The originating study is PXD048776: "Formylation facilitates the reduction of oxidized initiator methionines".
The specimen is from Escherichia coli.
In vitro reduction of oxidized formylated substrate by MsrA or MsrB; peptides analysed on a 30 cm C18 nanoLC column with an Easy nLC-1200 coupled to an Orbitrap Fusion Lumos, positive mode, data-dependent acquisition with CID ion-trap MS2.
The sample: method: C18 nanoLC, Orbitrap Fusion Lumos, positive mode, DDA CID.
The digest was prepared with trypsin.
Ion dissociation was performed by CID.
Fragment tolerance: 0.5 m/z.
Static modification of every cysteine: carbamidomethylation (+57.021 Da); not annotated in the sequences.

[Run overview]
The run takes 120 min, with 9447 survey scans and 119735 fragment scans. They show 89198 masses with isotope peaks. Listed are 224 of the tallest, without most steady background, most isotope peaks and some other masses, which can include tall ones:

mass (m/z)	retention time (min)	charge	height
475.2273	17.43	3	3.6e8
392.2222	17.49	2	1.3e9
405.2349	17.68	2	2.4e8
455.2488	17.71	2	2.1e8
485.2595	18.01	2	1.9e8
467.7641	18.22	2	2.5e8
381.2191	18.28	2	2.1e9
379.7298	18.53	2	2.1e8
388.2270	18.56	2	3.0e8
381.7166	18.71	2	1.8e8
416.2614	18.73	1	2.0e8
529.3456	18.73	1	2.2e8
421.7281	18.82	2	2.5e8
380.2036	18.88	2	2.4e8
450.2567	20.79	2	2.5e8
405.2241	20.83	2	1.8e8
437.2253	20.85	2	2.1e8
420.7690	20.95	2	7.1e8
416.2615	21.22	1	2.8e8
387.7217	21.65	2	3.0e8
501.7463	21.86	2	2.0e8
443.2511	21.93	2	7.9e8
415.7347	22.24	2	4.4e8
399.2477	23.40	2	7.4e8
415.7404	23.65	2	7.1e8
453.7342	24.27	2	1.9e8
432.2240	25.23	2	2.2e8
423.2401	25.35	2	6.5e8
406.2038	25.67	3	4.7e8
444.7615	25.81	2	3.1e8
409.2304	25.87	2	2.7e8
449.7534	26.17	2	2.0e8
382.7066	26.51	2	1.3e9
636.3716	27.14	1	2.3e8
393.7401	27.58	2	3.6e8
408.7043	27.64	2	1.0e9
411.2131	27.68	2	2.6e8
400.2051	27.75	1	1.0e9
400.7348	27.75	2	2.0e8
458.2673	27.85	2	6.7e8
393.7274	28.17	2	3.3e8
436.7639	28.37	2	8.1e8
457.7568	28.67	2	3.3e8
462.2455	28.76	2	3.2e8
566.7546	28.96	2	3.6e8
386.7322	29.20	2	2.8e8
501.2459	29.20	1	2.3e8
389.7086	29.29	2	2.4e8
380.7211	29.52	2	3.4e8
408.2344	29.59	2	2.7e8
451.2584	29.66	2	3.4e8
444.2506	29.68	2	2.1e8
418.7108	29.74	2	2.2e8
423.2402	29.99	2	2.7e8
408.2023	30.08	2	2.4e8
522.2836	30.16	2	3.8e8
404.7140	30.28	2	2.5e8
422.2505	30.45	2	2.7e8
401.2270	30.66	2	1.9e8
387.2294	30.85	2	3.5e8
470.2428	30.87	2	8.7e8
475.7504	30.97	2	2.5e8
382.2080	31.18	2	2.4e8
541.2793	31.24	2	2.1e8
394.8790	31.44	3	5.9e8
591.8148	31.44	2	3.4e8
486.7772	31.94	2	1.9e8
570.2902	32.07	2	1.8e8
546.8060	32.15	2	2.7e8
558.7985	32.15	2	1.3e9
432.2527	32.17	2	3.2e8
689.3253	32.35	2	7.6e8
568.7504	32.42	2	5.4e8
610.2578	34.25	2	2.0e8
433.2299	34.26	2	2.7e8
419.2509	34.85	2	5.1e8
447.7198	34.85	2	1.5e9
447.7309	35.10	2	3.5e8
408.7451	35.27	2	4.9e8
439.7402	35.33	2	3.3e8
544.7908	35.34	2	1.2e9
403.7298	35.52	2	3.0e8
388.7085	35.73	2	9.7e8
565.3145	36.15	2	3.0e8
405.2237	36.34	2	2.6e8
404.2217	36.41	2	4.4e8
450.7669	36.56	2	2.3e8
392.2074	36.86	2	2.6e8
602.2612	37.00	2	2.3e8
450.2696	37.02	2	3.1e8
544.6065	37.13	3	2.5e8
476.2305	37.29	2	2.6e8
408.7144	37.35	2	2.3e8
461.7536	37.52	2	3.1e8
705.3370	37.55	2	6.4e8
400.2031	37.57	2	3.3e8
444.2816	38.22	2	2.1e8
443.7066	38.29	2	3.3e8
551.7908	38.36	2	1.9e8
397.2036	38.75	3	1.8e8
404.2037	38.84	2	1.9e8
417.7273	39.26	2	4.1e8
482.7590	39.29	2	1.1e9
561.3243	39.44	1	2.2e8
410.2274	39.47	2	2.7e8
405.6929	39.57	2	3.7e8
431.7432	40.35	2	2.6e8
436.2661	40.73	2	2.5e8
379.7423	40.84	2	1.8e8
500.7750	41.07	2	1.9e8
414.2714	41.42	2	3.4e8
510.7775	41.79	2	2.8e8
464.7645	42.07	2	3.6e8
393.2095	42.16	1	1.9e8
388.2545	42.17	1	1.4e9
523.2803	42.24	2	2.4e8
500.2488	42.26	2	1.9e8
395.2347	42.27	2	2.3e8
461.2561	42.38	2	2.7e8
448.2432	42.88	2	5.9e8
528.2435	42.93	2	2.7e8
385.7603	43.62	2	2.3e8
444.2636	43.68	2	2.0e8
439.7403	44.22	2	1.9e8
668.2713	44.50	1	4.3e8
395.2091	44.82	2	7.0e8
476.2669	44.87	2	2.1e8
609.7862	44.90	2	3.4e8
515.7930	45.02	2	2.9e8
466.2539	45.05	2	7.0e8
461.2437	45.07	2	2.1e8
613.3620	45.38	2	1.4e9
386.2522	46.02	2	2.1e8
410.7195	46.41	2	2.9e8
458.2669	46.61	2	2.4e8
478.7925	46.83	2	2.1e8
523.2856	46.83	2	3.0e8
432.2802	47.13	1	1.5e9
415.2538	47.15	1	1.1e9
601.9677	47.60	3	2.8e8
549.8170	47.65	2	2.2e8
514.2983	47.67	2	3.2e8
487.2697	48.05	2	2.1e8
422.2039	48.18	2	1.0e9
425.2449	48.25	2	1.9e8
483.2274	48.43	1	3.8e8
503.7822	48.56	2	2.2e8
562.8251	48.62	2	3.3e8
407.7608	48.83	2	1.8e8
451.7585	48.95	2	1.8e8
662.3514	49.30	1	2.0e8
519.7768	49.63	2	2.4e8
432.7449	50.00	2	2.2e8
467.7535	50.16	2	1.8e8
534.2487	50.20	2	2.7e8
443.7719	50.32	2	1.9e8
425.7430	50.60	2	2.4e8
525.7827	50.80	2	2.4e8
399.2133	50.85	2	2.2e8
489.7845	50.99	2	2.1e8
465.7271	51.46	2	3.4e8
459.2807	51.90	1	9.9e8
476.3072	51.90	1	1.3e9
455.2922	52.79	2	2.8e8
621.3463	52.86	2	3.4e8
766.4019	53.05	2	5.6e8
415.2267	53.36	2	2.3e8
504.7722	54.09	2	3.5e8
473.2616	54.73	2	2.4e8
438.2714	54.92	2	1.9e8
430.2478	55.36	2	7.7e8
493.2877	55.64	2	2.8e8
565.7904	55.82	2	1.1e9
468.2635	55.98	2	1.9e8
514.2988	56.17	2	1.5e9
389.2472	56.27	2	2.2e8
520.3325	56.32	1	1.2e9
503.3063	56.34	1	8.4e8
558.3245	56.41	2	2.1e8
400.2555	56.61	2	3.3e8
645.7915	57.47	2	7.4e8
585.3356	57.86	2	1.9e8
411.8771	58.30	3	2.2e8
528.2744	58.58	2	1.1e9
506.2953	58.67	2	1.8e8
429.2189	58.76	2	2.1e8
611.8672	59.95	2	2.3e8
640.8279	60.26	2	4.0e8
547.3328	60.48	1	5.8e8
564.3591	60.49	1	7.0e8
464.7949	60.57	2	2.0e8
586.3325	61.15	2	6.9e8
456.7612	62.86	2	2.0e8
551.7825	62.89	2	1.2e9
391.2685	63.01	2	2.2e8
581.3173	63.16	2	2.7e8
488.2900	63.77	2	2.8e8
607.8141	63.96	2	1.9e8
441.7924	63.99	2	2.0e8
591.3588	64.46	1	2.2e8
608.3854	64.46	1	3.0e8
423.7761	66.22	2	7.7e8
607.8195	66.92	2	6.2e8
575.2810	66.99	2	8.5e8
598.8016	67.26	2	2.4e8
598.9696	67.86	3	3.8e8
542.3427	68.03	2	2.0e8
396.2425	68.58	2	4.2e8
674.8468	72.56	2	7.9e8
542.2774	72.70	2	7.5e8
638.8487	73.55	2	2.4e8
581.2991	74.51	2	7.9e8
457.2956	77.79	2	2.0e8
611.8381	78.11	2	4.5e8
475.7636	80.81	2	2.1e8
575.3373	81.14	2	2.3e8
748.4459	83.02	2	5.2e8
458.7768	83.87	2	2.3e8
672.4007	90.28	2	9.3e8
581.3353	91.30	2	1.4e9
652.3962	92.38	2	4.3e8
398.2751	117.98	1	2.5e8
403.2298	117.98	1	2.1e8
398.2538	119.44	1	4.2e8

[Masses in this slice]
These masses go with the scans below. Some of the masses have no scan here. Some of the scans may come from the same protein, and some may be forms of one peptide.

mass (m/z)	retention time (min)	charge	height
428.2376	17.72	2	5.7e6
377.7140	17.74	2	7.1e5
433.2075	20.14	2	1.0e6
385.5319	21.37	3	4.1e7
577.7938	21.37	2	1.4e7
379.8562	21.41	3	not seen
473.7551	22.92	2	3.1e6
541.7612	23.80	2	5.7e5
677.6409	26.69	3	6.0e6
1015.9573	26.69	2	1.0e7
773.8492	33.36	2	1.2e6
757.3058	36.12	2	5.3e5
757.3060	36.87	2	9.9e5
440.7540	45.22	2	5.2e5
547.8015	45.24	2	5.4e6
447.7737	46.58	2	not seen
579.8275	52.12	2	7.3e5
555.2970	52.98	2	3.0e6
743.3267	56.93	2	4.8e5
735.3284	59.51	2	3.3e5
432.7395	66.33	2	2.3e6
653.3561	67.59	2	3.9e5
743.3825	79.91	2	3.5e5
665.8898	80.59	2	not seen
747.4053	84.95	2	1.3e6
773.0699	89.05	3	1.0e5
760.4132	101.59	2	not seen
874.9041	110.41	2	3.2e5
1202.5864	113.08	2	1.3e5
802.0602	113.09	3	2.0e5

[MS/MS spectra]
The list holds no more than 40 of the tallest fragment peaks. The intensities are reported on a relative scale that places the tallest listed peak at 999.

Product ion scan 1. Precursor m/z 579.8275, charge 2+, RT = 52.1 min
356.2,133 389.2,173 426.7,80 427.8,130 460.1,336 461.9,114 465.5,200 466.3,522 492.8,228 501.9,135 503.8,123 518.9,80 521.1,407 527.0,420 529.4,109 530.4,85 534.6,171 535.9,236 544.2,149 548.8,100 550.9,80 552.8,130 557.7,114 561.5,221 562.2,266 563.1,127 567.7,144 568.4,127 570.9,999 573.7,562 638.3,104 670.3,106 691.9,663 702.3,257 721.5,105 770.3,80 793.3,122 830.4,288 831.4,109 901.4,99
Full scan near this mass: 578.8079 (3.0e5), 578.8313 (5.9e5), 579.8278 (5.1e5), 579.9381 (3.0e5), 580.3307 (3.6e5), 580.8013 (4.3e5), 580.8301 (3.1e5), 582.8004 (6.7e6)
Fragment assignments: 389.2 [y3 +TLR] | 460.1 [y4 +A] | 702.3 [y6 +EL] | 830.4 [y7 +Q] | 901.4 [y8 +A] | 501.9 [y9++ +T] | 770.3 [b8] | 570.9 [parent-H2O++] | 831.4 [y7 isotope]
Best hit: VGTAQELATLR
Estimated confidence: confident
Protein: 2-oxoadipate dioxygenase/decarboxylase (ydcJ, P76097)

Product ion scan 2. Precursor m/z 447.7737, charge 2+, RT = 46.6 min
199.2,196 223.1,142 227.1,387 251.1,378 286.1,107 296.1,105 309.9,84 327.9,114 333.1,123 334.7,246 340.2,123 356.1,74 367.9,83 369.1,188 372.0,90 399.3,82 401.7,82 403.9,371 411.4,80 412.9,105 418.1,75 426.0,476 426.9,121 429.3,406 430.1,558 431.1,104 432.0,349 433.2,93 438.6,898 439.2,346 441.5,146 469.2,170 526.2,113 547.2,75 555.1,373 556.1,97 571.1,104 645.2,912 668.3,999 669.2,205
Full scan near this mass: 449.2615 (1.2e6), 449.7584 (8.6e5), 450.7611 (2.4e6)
Fragment assignments: 369.1 [y3 +PPR] | 426.0 [y4 +G] | 555.1 [y5 +E] | 668.3 [y6 +I] | 334.7 [y6++] | 227.1 [b2 +IL] | 340.2 [b3 +I] | 469.2 [b4 +E] | 526.2 [b5 +G] | 438.6 [parent-H2O++] | 426.9 [y4 isotope] | 556.1 [y5 isotope] | 669.2 [y6 isotope]
Best hit: ILIEGPPR
Estimated confidence: confident
Protein: 2-oxoadipate dioxygenase/decarboxylase (ydcJ, P76097)

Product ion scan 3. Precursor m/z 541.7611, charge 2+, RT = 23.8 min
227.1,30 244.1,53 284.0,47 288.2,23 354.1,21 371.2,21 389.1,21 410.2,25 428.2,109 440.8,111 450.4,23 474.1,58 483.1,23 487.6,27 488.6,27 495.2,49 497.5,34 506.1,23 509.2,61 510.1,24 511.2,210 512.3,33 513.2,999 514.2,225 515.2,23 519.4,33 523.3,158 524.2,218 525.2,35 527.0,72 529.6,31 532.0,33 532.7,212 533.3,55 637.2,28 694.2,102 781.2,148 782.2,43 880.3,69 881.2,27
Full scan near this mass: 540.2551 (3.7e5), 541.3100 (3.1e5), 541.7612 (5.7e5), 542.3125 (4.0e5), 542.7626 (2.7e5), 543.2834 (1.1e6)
Fragment assignments: 637.2 [y5] | 694.2 [y6 +G] | 781.2 [y7 +S] | 440.8 [y8++ +V] | 389.1 [b4] | 244.1 [y2-H2O] | 284.0 [b3-H2O] | 371.2 [b4-H2O] | 428.2 [b5-H2O] | 532.7 [parent-H2O++] | 782.2 [y7 isotope]
Best hit: TTVSGVEM(+15.99)SR
Estimated confidence: leaning
Protein: Ribosome-binding factor A (rbfA, P0A7G4), if the peptide is right

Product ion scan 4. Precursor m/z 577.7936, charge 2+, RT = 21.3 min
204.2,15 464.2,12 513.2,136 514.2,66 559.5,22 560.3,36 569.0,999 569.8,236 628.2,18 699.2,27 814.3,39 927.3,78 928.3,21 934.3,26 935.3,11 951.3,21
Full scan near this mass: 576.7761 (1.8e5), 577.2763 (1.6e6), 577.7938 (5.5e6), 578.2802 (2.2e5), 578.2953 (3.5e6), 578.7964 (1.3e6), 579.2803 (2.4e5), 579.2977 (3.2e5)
Fragment assignments: 204.2 [y2 +GK] | 628.2 [y6] | 699.2 [y7 +A] | 814.3 [y8 +D] | 927.3 [y9 +I] | 951.3 [b9] | 934.3 [b9-NH3] | 569.0 [parent-H2O++] | 569.8 [parent-NH3++] | 928.3 [y9 isotope] | 935.3 [b9-NH3 isotope]
Best hit: QVIDASHAEGK
Estimated confidence: confident
Protein: Phosphoenolpyruvate-protein phosphotransferase (ptsI, P08839)

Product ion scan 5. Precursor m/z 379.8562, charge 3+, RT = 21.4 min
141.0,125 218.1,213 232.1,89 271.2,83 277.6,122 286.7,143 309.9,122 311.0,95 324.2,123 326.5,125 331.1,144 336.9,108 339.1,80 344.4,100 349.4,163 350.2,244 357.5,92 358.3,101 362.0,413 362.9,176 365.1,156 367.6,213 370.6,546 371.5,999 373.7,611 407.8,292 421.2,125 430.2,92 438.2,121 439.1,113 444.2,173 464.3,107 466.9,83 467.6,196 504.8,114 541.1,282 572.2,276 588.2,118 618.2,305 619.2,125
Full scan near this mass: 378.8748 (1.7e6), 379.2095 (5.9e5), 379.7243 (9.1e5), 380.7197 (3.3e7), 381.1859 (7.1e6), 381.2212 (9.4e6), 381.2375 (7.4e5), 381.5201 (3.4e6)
Fragment assignments: 271.2 [y5++] | 350.2 [y7++ +AS] | 407.8 [y8++ +D] | 464.3 [y9++ +I] | 324.2 [b3 +(-17.03)-QVI] | 367.6 [b7++] | 421.2 [b4-H2O] | 373.7 [parent-H2O+++]
Best hit: (-17.03)-QVIDASHAEGK
Estimated confidence: confident
Protein: Phosphoenolpyruvate-protein phosphotransferase (ptsI, P08839)

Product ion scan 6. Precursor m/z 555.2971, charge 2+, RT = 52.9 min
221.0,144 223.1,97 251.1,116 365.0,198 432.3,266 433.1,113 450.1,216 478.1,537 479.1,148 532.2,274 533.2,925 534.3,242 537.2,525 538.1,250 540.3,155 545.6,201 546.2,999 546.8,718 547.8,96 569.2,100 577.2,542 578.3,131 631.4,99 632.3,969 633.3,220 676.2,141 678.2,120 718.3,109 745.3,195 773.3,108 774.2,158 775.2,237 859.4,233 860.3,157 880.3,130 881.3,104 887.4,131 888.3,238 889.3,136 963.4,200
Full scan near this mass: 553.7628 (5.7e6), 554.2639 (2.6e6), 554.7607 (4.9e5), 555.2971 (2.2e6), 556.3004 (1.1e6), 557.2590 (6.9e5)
Fragment assignments: 432.3 [y4] | 533.2 [y5 +T] | 632.3 [y6 +V] | 745.3 [y7 +L] | 859.4 [y8 +N] | 251.1 [b2 +M(+31.99)S] | 365.0 [b3 +N] | 478.1 [b4 +L] | 577.2 [b5 +V] | 678.2 [b6 +T] | 963.4 [b9 +SVV] | 223.1 [a2] | 450.1 [a4] | 546.2 [parent-H2O++] | 479.1 [b4 isotope] | 534.3 [y5 isotope] | 578.3 [b5 isotope] | 633.3 [y6 isotope] | 860.3 [y8 isotope]
Best hit: M(+31.99)SNLVTSVVK
Estimated confidence: fairly confident
Protein: Ribosome-binding factor A (rbfA, P0A7G4)

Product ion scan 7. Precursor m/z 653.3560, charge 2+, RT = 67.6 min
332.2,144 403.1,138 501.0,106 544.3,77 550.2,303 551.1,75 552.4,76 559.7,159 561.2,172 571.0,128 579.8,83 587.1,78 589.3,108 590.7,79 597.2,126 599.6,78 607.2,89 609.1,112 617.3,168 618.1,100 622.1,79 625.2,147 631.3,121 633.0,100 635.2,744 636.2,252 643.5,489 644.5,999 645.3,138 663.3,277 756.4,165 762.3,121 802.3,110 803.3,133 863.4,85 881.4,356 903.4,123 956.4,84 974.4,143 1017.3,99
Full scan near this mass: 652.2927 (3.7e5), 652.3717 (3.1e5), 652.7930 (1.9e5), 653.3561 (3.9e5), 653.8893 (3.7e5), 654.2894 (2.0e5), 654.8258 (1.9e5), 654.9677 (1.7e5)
Fragment assignments: 403.1 [y4] | 550.2 [y5 +F] | 663.3 [y6 +L] | 762.3 [y7 +V] | 863.4 [y8 +T] | 561.2 [y10++ +EE] | 544.3 [b5] | 756.4 [b7 +VL] | 903.4 [b8 +F] | 974.4 [b9 +A] | 552.4 [y10-H2O++] | 625.2 [b6-H2O] | 956.4 [b9-H2O] | 332.2 [y3 or y6++] | 644.5 [parent-H2O++] | 551.1 [y5 isotope]
Best hit: ALEETVLFAGQK
Estimated confidence: confident
Protein: 2-oxoadipate dioxygenase/decarboxylase (ydcJ, P76097)

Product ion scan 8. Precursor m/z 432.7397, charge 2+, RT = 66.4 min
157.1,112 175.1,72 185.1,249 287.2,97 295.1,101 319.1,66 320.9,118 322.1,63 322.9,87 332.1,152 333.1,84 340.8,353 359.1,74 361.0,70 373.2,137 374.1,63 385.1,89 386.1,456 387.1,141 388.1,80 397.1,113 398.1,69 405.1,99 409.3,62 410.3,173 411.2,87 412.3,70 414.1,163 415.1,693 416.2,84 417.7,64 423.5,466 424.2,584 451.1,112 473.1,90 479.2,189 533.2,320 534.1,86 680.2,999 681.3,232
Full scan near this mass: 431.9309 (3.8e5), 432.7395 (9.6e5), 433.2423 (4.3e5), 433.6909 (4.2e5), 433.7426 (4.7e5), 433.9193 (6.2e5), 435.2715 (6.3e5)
Fragment assignments: 175.1 [y1 +R] | 386.1 [y3 +PN] | 533.2 [y4 +F] | 680.2 [y5 +F] | 340.8 [y5++] | 185.1 [b2 +LA] | 332.1 [b3 +F] | 479.2 [b4 +F] | 157.1 [a2 or y1-H2O] | 423.5 [parent-H2O++] | 387.1 [y3 isotope] | 534.1 [y4 isotope] | 681.3 [y5 isotope]
Best hit: LAFFPNR
Estimated confidence: fairly confident
Protein: C4-dicarboxylic acid transporter DauA (dauA, P0AFR3)

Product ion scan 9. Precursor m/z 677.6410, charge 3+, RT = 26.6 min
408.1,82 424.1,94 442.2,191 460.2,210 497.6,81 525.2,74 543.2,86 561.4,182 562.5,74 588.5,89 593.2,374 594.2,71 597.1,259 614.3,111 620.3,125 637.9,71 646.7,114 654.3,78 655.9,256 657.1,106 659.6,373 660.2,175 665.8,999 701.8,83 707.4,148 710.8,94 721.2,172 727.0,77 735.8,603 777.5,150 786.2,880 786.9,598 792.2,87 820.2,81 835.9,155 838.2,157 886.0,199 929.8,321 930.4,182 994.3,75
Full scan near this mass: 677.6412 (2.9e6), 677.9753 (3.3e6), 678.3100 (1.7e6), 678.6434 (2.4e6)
Fragment assignments: 886.0 [y16++] | 929.8 [y17++ +S] | 408.1 [b3 +(+42.01)-MSF] | 593.2 [y5 or b5] | 646.7 [b12-H2O++ or y12-H2O++] | 655.9 [y12++ or b12++] | 710.8 [b13-H2O++ or y13-H2O++] | 721.2 [b6 or y6]
Best hit: (+42.01)-MSFNAKDMTQGGQIASM(+15.99)R
Estimated confidence: tentative
Not ruled out: (+42.01)-MSFNAKDM(+15.99)TQGGQIASMR (tentative)
Protein: Coupling protein TraD (traD, P09130)

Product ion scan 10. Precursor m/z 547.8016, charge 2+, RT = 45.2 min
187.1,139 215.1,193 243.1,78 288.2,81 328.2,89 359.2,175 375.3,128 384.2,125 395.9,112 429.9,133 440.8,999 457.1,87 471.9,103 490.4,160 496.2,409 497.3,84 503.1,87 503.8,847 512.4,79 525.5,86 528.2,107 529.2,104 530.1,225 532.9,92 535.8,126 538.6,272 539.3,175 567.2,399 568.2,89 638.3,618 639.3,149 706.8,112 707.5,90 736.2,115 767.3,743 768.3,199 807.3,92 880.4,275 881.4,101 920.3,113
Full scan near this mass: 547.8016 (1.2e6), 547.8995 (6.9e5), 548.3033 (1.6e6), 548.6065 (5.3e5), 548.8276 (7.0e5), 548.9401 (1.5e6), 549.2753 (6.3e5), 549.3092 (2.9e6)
Fragment assignments: 288.2 [y2 +LR] | 359.2 [y3 +A] | 496.2 [y4 +H] | 567.2 [y5 +A] | 638.3 [y6 +A] | 767.3 [y7 +E] | 384.2 [y7++] | 880.4 [y8 +I] | 440.8 [y8++] | 490.4 [y9++ +V] | 215.1 [b2 +DV] | 328.2 [b3 +I] | 457.1 [b4 +E] | 528.2 [b5 +A] | 736.2 [b7 +AH] | 807.3 [b8 +A] | 920.3 [b9 +L] | 187.1 [a2] | 538.6 [parent-H2O++] | 497.3 [y4 isotope] | 568.2 [y5 isotope] | 639.3 [y6 isotope] | 768.3 [y7 isotope] | 881.4 [y8 isotope]
Best hit: DVIEAAHALR
Estimated confidence: confident
Protein: 1-phosphofructokinase (fruK, P0AEX1)

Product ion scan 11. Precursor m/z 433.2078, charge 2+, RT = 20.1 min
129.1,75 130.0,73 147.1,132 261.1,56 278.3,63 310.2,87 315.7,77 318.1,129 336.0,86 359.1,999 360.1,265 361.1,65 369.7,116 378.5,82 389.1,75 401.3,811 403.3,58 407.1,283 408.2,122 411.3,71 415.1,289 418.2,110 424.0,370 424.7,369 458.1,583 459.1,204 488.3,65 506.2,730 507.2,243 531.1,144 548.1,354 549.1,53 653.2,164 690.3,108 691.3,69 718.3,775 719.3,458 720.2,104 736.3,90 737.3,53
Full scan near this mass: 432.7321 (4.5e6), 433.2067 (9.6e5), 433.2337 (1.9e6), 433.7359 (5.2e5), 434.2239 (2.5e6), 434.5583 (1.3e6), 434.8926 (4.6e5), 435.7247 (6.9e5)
Fragment assignments: 147.1 [y1 +K] | 261.1 [y2 +N] | 548.1 [y5 +DAT] | 718.3 [y7 +GL] | 318.1 [b3 +M(+15.99)GL] | 129.1 [y1-H2O] | 531.1 [y5-NH3] | 415.1 [b4-H2O or y4-H2O] | 424.0 [parent-H2O++] | 549.1 [y5 isotope]
Best hit: M(+15.99)GLDATNK
Estimated confidence: fairly confident
Protein: 3-octaprenyl-4-hydroxybenzoate carboxy-lyase (ubiD, P58194)

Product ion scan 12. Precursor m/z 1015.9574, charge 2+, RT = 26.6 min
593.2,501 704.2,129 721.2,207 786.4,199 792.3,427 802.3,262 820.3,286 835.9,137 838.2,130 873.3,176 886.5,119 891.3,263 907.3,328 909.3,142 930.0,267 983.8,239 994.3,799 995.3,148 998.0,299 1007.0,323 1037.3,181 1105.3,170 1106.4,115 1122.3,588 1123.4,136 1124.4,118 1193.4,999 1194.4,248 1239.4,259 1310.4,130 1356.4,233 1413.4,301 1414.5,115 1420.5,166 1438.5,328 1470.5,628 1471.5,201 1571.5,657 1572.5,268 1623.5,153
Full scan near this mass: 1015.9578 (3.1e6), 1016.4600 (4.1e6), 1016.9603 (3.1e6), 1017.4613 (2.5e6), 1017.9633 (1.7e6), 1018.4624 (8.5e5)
Fragment assignments: 1310.4 [y12] | 1438.5 [y13 +K] | 1623.5 [y15 +NA] | 593.2 [b5] | 721.2 [b6 +K] | 802.3 [y8-NH3] | 704.2 [b6-NH3] | 1007.0 [parent-H2O++]
Best hit: (+42.01)-MSFNAKDM(+15.99)TQGGQIASMR
Estimated confidence: fairly confident
Protein: Coupling protein TraD (traD, P09130)

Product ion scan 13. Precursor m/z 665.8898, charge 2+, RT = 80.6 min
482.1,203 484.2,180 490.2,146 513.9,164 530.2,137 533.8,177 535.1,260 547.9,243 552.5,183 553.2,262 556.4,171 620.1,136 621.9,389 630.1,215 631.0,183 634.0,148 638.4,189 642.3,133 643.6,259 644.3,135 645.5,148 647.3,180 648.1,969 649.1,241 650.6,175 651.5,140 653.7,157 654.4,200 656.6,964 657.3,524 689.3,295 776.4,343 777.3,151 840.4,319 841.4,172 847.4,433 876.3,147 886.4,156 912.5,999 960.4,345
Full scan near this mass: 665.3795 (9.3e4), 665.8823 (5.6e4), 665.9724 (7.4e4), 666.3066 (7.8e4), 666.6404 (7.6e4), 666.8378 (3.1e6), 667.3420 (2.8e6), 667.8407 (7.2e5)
Fragment assignments: 535.1 [y5] | 689.3 [y7 +PG] | 776.4 [y8 +S] | 847.4 [y9 +A] | 960.4 [y10 +L] | 484.2 [b5] | 642.3 [b7 +AS] | 656.6 [parent-H2O++] | 777.3 [y8 isotope]
Best hit: ISGILASPGIAFGK
Estimated confidence: fairly confident
Protein: Phosphoenolpyruvate-protein phosphotransferase (ptsI, P08839)

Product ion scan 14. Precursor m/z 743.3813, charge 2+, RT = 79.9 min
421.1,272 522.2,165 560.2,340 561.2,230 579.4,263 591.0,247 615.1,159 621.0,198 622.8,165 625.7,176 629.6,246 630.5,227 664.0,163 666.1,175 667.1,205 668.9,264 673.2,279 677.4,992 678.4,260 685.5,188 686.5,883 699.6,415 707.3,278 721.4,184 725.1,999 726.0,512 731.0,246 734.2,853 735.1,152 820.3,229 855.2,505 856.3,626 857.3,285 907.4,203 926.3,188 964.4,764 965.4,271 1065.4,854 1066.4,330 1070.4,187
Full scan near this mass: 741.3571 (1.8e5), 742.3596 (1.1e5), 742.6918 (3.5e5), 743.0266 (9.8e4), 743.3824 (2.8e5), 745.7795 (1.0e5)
Fragment assignments: 560.2 [y6] | 673.2 [y7 +I] | 820.3 [y8 +F] | 907.4 [y9 +S] | 964.4 [y10 +G] | 1065.4 [y11 +T] | 421.1 [b4] | 522.2 [b5 +T] | 666.1 [b7 +GS] | 926.3 [b9 +FI] | 734.2 [parent-H2O++] | 965.4 [y10 isotope] | 1066.4 [y11 isotope]
Best hit: ASYVTGSFIDLAGGK
Estimated confidence: confident
Protein: Uncharacterized oxidoreductase YgfF (ygfF, P52037)

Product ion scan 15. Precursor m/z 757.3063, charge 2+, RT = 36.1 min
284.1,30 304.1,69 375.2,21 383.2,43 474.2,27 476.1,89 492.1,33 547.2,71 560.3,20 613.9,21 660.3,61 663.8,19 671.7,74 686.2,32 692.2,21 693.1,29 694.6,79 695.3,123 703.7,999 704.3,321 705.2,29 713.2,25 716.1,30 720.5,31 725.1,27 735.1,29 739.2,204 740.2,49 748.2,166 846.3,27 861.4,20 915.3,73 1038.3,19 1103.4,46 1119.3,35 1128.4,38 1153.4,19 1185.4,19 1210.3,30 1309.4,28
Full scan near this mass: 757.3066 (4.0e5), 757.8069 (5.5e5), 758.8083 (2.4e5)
Fragment assignments: nothing assigned
Best hit: unidentified

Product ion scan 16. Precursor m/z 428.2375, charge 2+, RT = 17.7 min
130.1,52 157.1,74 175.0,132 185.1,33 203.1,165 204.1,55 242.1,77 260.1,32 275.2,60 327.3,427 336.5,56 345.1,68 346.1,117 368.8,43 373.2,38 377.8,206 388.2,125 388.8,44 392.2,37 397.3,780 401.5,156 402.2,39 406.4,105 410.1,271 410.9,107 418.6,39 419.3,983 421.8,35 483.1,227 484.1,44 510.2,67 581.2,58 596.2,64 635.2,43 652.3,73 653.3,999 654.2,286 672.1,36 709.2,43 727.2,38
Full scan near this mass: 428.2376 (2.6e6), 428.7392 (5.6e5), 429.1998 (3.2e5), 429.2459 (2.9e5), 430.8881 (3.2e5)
Fragment assignments: 275.2 [y3 +AGK] | 346.1 [y4 +A] | 483.1 [y5 +H] | 596.2 [y6 +L] | 653.3 [y7 +G] | 327.3 [y7++] | 377.8 [y8++ +T] | 203.1 [b2 +TT] | 260.1 [b3 +G] | 373.2 [b4 +L] | 510.2 [b5 +H] | 581.2 [b6 +A] | 652.3 [b7 +A] | 709.2 [b8 +G] | 130.1 [y1-NH3] | 185.1 [b2-H2O] | 175.0 [a2] | 345.1 [a4] | 419.3 [parent-H2O++] | 484.1 [y5 isotope] | 654.2 [y7 isotope]
Best hit: TTGLHAAGK
Estimated confidence: confident
Protein: 1-phosphofructokinase (fruK, P0AEX1)

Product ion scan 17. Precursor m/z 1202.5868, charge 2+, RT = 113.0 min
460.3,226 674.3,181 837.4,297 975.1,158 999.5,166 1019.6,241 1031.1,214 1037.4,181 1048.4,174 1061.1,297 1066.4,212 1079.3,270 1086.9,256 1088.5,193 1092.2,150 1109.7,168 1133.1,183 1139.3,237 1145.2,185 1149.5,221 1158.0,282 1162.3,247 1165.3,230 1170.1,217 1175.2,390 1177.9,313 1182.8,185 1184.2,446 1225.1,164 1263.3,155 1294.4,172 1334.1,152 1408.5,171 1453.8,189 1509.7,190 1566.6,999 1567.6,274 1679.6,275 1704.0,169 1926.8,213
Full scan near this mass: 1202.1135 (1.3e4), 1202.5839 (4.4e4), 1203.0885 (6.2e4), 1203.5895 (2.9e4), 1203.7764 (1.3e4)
Fragment assignments: 460.3 [y4] | 674.3 [y6 +TL] | 837.4 [y7 +Y] | 1066.4 [y9 +TQ] | 1294.4 [y11 +DL] | 1408.5 [y12 +N] | 1509.7 [y13 +T] | 1566.6 [y14 +G] | 1679.6 [y15 +I] | 1031.1 [y18++ +FFS] | 1088.5 [y19++ +D] | 1048.4 [y9-H2O] | 1926.8 [b17-H2O]
Best hit: EVDFFSIGTNDLTQYTLAVDR
Estimated confidence: confident
Protein: Phosphoenolpyruvate-protein phosphotransferase (ptsI, P08839)

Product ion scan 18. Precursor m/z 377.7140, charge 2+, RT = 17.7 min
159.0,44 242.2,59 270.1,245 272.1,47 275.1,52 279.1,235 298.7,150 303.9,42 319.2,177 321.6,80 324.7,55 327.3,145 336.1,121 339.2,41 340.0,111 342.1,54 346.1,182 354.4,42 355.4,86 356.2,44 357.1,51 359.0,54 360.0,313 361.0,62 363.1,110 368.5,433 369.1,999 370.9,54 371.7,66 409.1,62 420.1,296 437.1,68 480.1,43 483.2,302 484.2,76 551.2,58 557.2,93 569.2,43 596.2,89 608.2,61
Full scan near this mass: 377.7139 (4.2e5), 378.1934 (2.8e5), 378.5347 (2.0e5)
Against scan 16, this peptide measures about 101.05 Da lighter. The two peak together, so the shorter may have broken off the longer in the ion source. The peaks in common include scan 16's y3, y4, y5, y6 and y7++. Moved by the same mass: scan 16's b3 to 159.0 (b2 here), b4 to 272.1 (b3 here), b5 to 409.1 (b4 here), b6 to 480.1 (b5 here), b7 to 551.2 (b6 here).
Fragment assignments: 275.1 [y3 +AGK] | 346.1 [y4 +A] | 483.2 [y5 +H] | 242.2 [y5++] | 596.2 [y6 +L] | 298.7 [y6++] | 327.3 [y7++ +G] | 159.0 [b2 +TG] | 272.1 [b3 +L] | 409.1 [b4 +H] | 480.1 [b5 +A] | 551.2 [b6 +A] | 608.2 [b7 +G] | 368.5 [parent-H2O++] | 484.2 [y5 isotope]
Best hit: TGLHAAGK
Estimated confidence: confident
Protein: 1-phosphofructokinase (fruK, P0AEX1)

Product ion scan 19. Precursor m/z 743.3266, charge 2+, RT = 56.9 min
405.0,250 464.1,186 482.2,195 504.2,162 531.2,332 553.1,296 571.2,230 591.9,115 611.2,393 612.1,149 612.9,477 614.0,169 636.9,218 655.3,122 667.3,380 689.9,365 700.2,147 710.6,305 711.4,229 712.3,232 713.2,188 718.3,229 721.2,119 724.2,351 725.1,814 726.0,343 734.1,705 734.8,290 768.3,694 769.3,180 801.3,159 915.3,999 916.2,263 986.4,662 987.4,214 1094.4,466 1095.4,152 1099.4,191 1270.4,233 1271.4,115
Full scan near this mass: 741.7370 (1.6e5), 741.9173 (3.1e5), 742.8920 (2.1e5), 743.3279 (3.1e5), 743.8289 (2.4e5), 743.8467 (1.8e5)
Fragment assignments: 464.1 [y4] | 611.2 [y5 +F] | 724.2 [y6 +I] | 1270.4 [y10] | 734.1 [parent-H2O++] | 612.1 [y5 isotope] | 1271.4 [y10 isotope]
Best hit: SQCP(+15.99)CIIFDSSR
Estimated confidence: doubtful
Protein: 1-phosphofructokinase (fruK, P0AEX1), if the peptide is right

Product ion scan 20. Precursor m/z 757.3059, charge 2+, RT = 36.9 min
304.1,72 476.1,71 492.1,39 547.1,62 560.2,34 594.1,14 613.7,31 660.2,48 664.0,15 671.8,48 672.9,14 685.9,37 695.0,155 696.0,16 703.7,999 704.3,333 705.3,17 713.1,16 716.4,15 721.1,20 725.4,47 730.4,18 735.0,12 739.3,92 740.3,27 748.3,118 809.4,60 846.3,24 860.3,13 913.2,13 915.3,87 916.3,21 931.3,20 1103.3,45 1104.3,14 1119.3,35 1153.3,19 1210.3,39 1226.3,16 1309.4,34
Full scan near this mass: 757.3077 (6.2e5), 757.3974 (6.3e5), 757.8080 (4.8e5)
Fragment assignments: 304.1 [y2 +ER] | 476.1 [y4 +GD] | 547.1 [y5 +A] | 660.2 [y6 +L] | 846.3 [y8 +GE] | 613.7 [y11++ +GM(+31.99)C] | 1210.3 [b11] | 1309.4 [y12-H2O] | 748.3 [parent-H2O++]
Best hit: WTGM(+31.99)CGELAGDER
Estimated confidence: fairly confident
Protein: Phosphoenolpyruvate-protein phosphotransferase (ptsI, P08839)

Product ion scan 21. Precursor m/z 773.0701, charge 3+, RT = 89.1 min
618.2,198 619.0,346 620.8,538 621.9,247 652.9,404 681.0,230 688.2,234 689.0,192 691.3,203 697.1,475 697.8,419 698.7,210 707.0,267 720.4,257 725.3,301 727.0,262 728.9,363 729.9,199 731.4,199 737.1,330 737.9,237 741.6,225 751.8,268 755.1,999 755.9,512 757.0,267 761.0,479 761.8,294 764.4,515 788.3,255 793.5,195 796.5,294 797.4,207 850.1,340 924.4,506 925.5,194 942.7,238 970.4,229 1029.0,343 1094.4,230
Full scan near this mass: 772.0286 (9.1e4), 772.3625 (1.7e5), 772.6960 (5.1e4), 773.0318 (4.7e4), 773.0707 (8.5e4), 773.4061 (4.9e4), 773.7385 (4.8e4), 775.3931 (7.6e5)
Fragment assignments: 737.1 [y6] | 1094.4 [y9 +DEL] | 697.1 [y12++ +PTT] | 725.3 [b7] | 924.4 [b9 +AQ] | 1029.0 [b19++] | 796.5 [b8 or y14++] | 925.5 [b9 isotope]
Best hit: VLAEQALAQPTTDELM(+31.99)TLVNK
Estimated confidence: tentative
Protein: Phosphoenolpyruvate-protein phosphotransferase (ptsI, P08839), if the peptide is right

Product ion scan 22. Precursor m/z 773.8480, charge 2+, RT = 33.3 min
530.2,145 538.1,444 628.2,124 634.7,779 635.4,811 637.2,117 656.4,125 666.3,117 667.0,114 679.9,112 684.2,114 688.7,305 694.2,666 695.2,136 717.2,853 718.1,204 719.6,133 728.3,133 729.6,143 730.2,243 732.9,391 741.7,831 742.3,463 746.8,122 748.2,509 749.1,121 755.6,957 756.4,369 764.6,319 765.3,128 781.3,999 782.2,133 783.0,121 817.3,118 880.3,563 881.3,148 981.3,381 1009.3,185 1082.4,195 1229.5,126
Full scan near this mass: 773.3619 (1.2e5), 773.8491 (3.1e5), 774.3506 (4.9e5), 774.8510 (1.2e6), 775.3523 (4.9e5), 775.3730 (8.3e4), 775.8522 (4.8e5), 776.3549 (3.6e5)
Fragment assignments: 538.1 [y4] | 637.2 [y5 +V] | 694.2 [y6 +G] | 781.3 [y7 +S] | 880.3 [y8 +V] | 981.3 [y9 +T] | 1082.4 [y10 +T] | 688.7 [y12++ +M(+31.99)M] | 717.2 [y13++ +G] | 1009.3 [b10] | 764.6 [parent-H2O++] | 695.2 [y6 isotope] | 782.2 [y7 isotope] | 881.3 [y8 isotope]
Best hit: LGM(+31.99)MTTVSGVEM(+15.99)SR
Estimated confidence: tentative
Not ruled out: LGMM(+31.99)TTVSGVEM(+15.99)SR (tentative)
Protein: Ribosome-binding factor A (rbfA, P0A7G4)

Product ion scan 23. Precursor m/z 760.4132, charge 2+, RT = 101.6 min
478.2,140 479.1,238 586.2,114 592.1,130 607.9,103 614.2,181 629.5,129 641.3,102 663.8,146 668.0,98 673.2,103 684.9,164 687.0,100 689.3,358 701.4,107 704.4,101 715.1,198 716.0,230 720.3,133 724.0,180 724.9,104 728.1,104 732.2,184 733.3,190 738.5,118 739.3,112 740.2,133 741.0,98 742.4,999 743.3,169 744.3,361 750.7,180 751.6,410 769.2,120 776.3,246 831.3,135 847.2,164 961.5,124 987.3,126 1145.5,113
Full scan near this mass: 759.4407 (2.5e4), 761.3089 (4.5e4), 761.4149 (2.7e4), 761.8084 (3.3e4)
Compared with scan 13, this peptide measures about 189.05 Da heavier. Shared peaks include scan 13's y7 and y8. Moved by the same mass: scan 13's b5 to 673.2 (b6 here), b7 to 831.3 (b8 here).
Fragment assignments: 592.1 [y6] | 689.3 [y7 +P] | 776.3 [y8 +S] | 673.2 [b6] | 744.3 [b7 +A] | 831.3 [b8 +S] | 751.6 [parent-H2O++]
Best hit: (+42.01)-M(+15.99)ISGILASPGIAFGK
Estimated confidence: fairly confident
Protein: Phosphoenolpyruvate-protein phosphotransferase (ptsI, P08839)

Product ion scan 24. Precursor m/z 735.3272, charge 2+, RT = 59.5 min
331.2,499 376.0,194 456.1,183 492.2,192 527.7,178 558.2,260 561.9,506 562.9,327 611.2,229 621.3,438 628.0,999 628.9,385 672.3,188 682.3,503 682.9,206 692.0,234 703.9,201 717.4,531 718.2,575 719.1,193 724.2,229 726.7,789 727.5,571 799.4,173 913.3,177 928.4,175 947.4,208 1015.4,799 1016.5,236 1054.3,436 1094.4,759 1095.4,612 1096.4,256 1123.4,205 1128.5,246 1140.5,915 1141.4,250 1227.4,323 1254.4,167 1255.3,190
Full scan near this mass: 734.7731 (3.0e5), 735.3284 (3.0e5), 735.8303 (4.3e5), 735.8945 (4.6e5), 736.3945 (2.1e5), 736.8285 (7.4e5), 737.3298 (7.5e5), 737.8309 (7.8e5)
Fragment assignments: 611.2 [y5] | 724.2 [y6 +I] | 1094.4 [y9 +PCI] | 1254.4 [y10 +C] | 628.0 [y10++] | 692.0 [y11++ +Q] | 376.0 [b3 +SQC] | 682.9 [y11-H2O++] | 456.1 [b4-NH3] | 726.7 [parent-H2O++] | 1095.4 [y9 isotope]
Best hit: SQCPCIIFDSSR
Estimated confidence: fairly confident
Protein: 1-phosphofructokinase (fruK, P0AEX1)

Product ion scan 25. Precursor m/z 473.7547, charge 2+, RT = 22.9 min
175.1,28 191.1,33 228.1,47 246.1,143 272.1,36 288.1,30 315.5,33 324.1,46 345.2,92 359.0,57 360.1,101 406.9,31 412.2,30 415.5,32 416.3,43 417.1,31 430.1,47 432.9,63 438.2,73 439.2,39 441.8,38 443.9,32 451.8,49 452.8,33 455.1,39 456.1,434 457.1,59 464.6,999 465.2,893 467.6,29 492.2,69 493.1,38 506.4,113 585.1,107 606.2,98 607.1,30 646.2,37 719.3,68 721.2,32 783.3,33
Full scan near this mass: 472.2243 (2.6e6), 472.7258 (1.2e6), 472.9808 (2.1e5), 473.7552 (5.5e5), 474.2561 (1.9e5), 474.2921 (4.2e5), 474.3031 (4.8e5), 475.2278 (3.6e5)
Fragment assignments: 345.2 [y3 +PTK] | 492.2 [y4 +M(+15.99)] | 606.2 [y5 +N] | 719.3 [y6 +L] | 360.1 [y6++] | 228.1 [b2 +QV] | 455.1 [b4 +LN] | 324.1 [b3-NH3] | 438.2 [b4-NH3] | 585.1 [b5-NH3] | 783.3 [b7-NH3] | 464.6 [parent-H2O++] | 607.1 [y5 isotope]
Best hit: QVLNM(+15.99)PTK
Estimated confidence: fairly confident
Protein: 3-octaprenyl-4-hydroxybenzoate carboxy-lyase (ubiD, P58194)

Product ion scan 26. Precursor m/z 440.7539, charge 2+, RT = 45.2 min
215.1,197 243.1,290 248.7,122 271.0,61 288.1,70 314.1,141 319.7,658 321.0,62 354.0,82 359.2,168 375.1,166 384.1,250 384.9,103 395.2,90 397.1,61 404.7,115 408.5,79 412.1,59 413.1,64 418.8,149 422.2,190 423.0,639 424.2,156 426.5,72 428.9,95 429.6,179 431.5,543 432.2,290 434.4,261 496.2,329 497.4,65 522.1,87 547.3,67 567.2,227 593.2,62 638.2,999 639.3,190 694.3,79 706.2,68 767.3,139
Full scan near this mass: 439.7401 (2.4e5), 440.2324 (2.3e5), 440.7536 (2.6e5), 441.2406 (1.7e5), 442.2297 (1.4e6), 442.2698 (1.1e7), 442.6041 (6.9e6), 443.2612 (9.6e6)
Against scan 10, the neutral mass is about 214.10 Da lighter. The two peak together, so the shorter may have broken off the longer in the ion source. Shared peaks include scan 10's y2, y3, y4, y5, y6, y7 and y7++. Shifted by that mass: scan 10's b4 to 243.1 (b2 here), b5 to 314.1 (b3 here), b7 to 522.1 (b5 here), b8 to 593.2 (b6 here), b9 to 706.2 (b7 here).
Fragment assignments: 288.1 [y2 +LR] | 359.2 [y3 +A] | 496.2 [y4 +H] | 248.7 [y4++] | 567.2 [y5 +A] | 638.2 [y6 +A] | 319.7 [y6++] | 767.3 [y7 +E] | 384.1 [y7++] | 243.1 [b2 +IE] | 314.1 [b3 +A] | 522.1 [b5 +AH] | 593.2 [b6 +A] | 706.2 [b7 +L] | 271.0 [y2-NH3] | 215.1 [a2] | 431.5 [parent-H2O++] | 497.4 [y4 isotope] | 639.3 [y6 isotope]
Best hit: IEAAHALR
Estimated confidence: confident
Protein: 1-phosphofructokinase (fruK, P0AEX1)

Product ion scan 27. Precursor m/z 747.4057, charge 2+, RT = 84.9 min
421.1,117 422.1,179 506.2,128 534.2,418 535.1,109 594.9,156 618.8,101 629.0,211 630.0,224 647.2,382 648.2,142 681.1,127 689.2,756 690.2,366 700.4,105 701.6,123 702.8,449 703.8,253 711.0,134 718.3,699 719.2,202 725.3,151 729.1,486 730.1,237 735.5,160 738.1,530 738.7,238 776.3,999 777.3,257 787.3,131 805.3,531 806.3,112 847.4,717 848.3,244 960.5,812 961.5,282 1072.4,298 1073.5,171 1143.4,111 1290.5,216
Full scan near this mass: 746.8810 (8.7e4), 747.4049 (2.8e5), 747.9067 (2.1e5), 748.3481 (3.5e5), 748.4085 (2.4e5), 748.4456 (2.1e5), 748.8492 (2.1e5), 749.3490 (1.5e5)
Compared with scan 13, this peptide measures about 163.03 Da heavier. Shared peaks include scan 13's y7, y8, y9 and y10. Moved by the same mass: scan 13's b5 to 647.2 (b6 here), b7 to 805.3 (b8 here).
Fragment assignments: 422.1 [y4] | 689.2 [y7 +PGI] | 776.3 [y8 +S] | 847.4 [y9 +A] | 960.5 [y10 +L] | 1073.5 [y11 +I] | 421.1 [b4] | 534.2 [b5 +I] | 647.2 [b6 +L] | 718.3 [b7 +A] | 805.3 [b8 +S] | 1072.4 [b11 +PGI] | 1143.4 [b12 +A] | 1290.5 [b13 +F] | 787.3 [b8-H2O] | 506.2 [a5] | 738.1 [parent-H2O++] | 648.2 [b6 isotope] | 690.2 [y7 isotope] | 719.2 [b7 isotope] | 777.3 [y8 isotope] | 806.3 [b8 isotope] | 848.3 [y9 isotope] | 961.5 [y10 isotope]
Best hit: M(+31.99)ISGILASPGIAFGK
Estimated confidence: leaning
Protein: Phosphoenolpyruvate-protein phosphotransferase (ptsI, P08839), if the peptide is right

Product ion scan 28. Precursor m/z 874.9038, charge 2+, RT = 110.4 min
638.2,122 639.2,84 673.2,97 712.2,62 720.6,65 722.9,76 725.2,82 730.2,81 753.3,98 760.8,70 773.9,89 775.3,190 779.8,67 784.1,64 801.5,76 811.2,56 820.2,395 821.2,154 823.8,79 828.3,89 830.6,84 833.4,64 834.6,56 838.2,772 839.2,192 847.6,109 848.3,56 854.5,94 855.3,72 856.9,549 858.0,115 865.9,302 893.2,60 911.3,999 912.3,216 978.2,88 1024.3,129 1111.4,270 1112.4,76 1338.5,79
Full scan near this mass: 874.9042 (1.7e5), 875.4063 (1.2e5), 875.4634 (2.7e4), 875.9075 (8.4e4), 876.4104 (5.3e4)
Compared with scan 17, this peptide measures about 655.37 Da lighter. Shifted by that mass: that scan's y11 to 639.2 (y5 here), y12 to 753.3 (y6 here), y14 to 911.3 (y8 here), y15 to 1024.3 (y9 here).
Fragment assignments: 639.2 [y5] | 753.3 [y6 +N] | 911.3 [y8 +GT] | 1024.3 [y9 +I] | 1111.4 [y10 +S] | 638.2 [b5] | 725.2 [b6 +S] | 838.2 [b7 +I] | 1338.5 [b12] | 893.2 [y8-H2O] | 820.2 [b7-H2O] | 865.9 [parent-H2O++] | 821.2 [b7-H2O isotope] | 839.2 [b7 isotope] | 912.3 [y8 isotope] | 1112.4 [y10 isotope]
Best hit: EVDFFSIGTNDLTQY
Estimated confidence: confident
Protein: Phosphoenolpyruvate-protein phosphotransferase (ptsI, P08839)

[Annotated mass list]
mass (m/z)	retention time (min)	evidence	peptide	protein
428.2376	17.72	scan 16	TTGLHAAGK	fruK
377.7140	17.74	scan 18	TGLHAAGK	fruK
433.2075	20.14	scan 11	M(+15.99)GLDATNK	ubiD
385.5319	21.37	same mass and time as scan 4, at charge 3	QVIDASHAEGK	ptsI
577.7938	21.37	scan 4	QVIDASHAEGK	ptsI
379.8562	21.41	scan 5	(-17.03)-QVIDASHAEGK	ptsI
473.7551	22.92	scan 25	QVLNM(+15.99)PTK	ubiD
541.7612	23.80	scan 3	TTVSGVEM(+15.99)SR (uncertain)	rbfA, if the peptide is right
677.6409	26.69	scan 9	(+42.01)-MSFNAKDMTQGGQIASM(+15.99)R (site uncertain)	traD
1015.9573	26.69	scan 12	(+42.01)-MSFNAKDM(+15.99)TQGGQIASMR	traD
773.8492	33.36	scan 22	LGM(+31.99)MTTVSGVEM(+15.99)SR (site uncertain)	rbfA
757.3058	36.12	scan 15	unknown	-
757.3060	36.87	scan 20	WTGM(+31.99)CGELAGDER	ptsI
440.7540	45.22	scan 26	IEAAHALR	fruK
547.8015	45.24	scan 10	DVIEAAHALR	fruK
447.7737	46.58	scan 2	ILIEGPPR	ydcJ
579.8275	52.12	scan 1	VGTAQELATLR	ydcJ
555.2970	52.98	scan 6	M(+31.99)SNLVTSVVK	rbfA
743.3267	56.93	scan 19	SQCP(+15.99)CIIFDSSR (only a guess)	fruK, if the peptide is right
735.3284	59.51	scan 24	SQCPCIIFDSSR	fruK
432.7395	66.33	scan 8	LAFFPNR	dauA
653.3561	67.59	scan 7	ALEETVLFAGQK	ydcJ
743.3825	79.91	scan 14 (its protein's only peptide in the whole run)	ASYVTGSFIDLAGGK	ygfF (rests on one peptide)
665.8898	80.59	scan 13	ISGILASPGIAFGK	ptsI
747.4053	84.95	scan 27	M(+31.99)ISGILASPGIAFGK (uncertain)	ptsI, if the peptide is right
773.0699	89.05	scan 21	VLAEQALAQPTTDELM(+31.99)TLVNK (only a guess)	ptsI, if the peptide is right
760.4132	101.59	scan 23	(+42.01)-M(+15.99)ISGILASPGIAFGK	ptsI
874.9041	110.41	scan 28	EVDFFSIGTNDLTQY	ptsI
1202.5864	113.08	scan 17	EVDFFSIGTNDLTQYTLAVDR	ptsI
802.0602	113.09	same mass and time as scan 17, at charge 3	EVDFFSIGTNDLTQYTLAVDR	ptsI

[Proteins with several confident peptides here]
- Scans 1, 2 and 7: 3 peptides of 2-oxoadipate dioxygenase/decarboxylase (ydcJ, P76097). These scans cover residues 73-83, 248-255 and 269-280 of its 447 residues.
- Scans 4, 5, 13, 17, 20, 23 and 28: 6 peptides of Phosphoenolpyruvate-protein phosphotransferase (ptsI, P08839). These scans cover residues 1-15, 445-465 and 487-510 of its 575 residues. Scans 21 and 27 may belong here too.
- Scans 6 and 22: 2 peptides of Ribosome-binding factor A (rbfA, P0A7G4). These scans cover residues 32-45 and 109-118 of its 133 residues. Scan 3 may belong here too.
- Scans 10, 16, 18, 24 and 26: 5 peptides of 1-phosphofructokinase (fruK, P0AEX1). These scans cover residues 33-41, 159-170 and 204-213 of its 312 residues. Scan 19 may belong here too.
- Scans 11 and 25: 2 peptides of 3-octaprenyl-4-hydroxybenzoate carboxy-lyase (ubiD, P58194). These scans cover residues 116-123 and 451-458 of its 497 residues.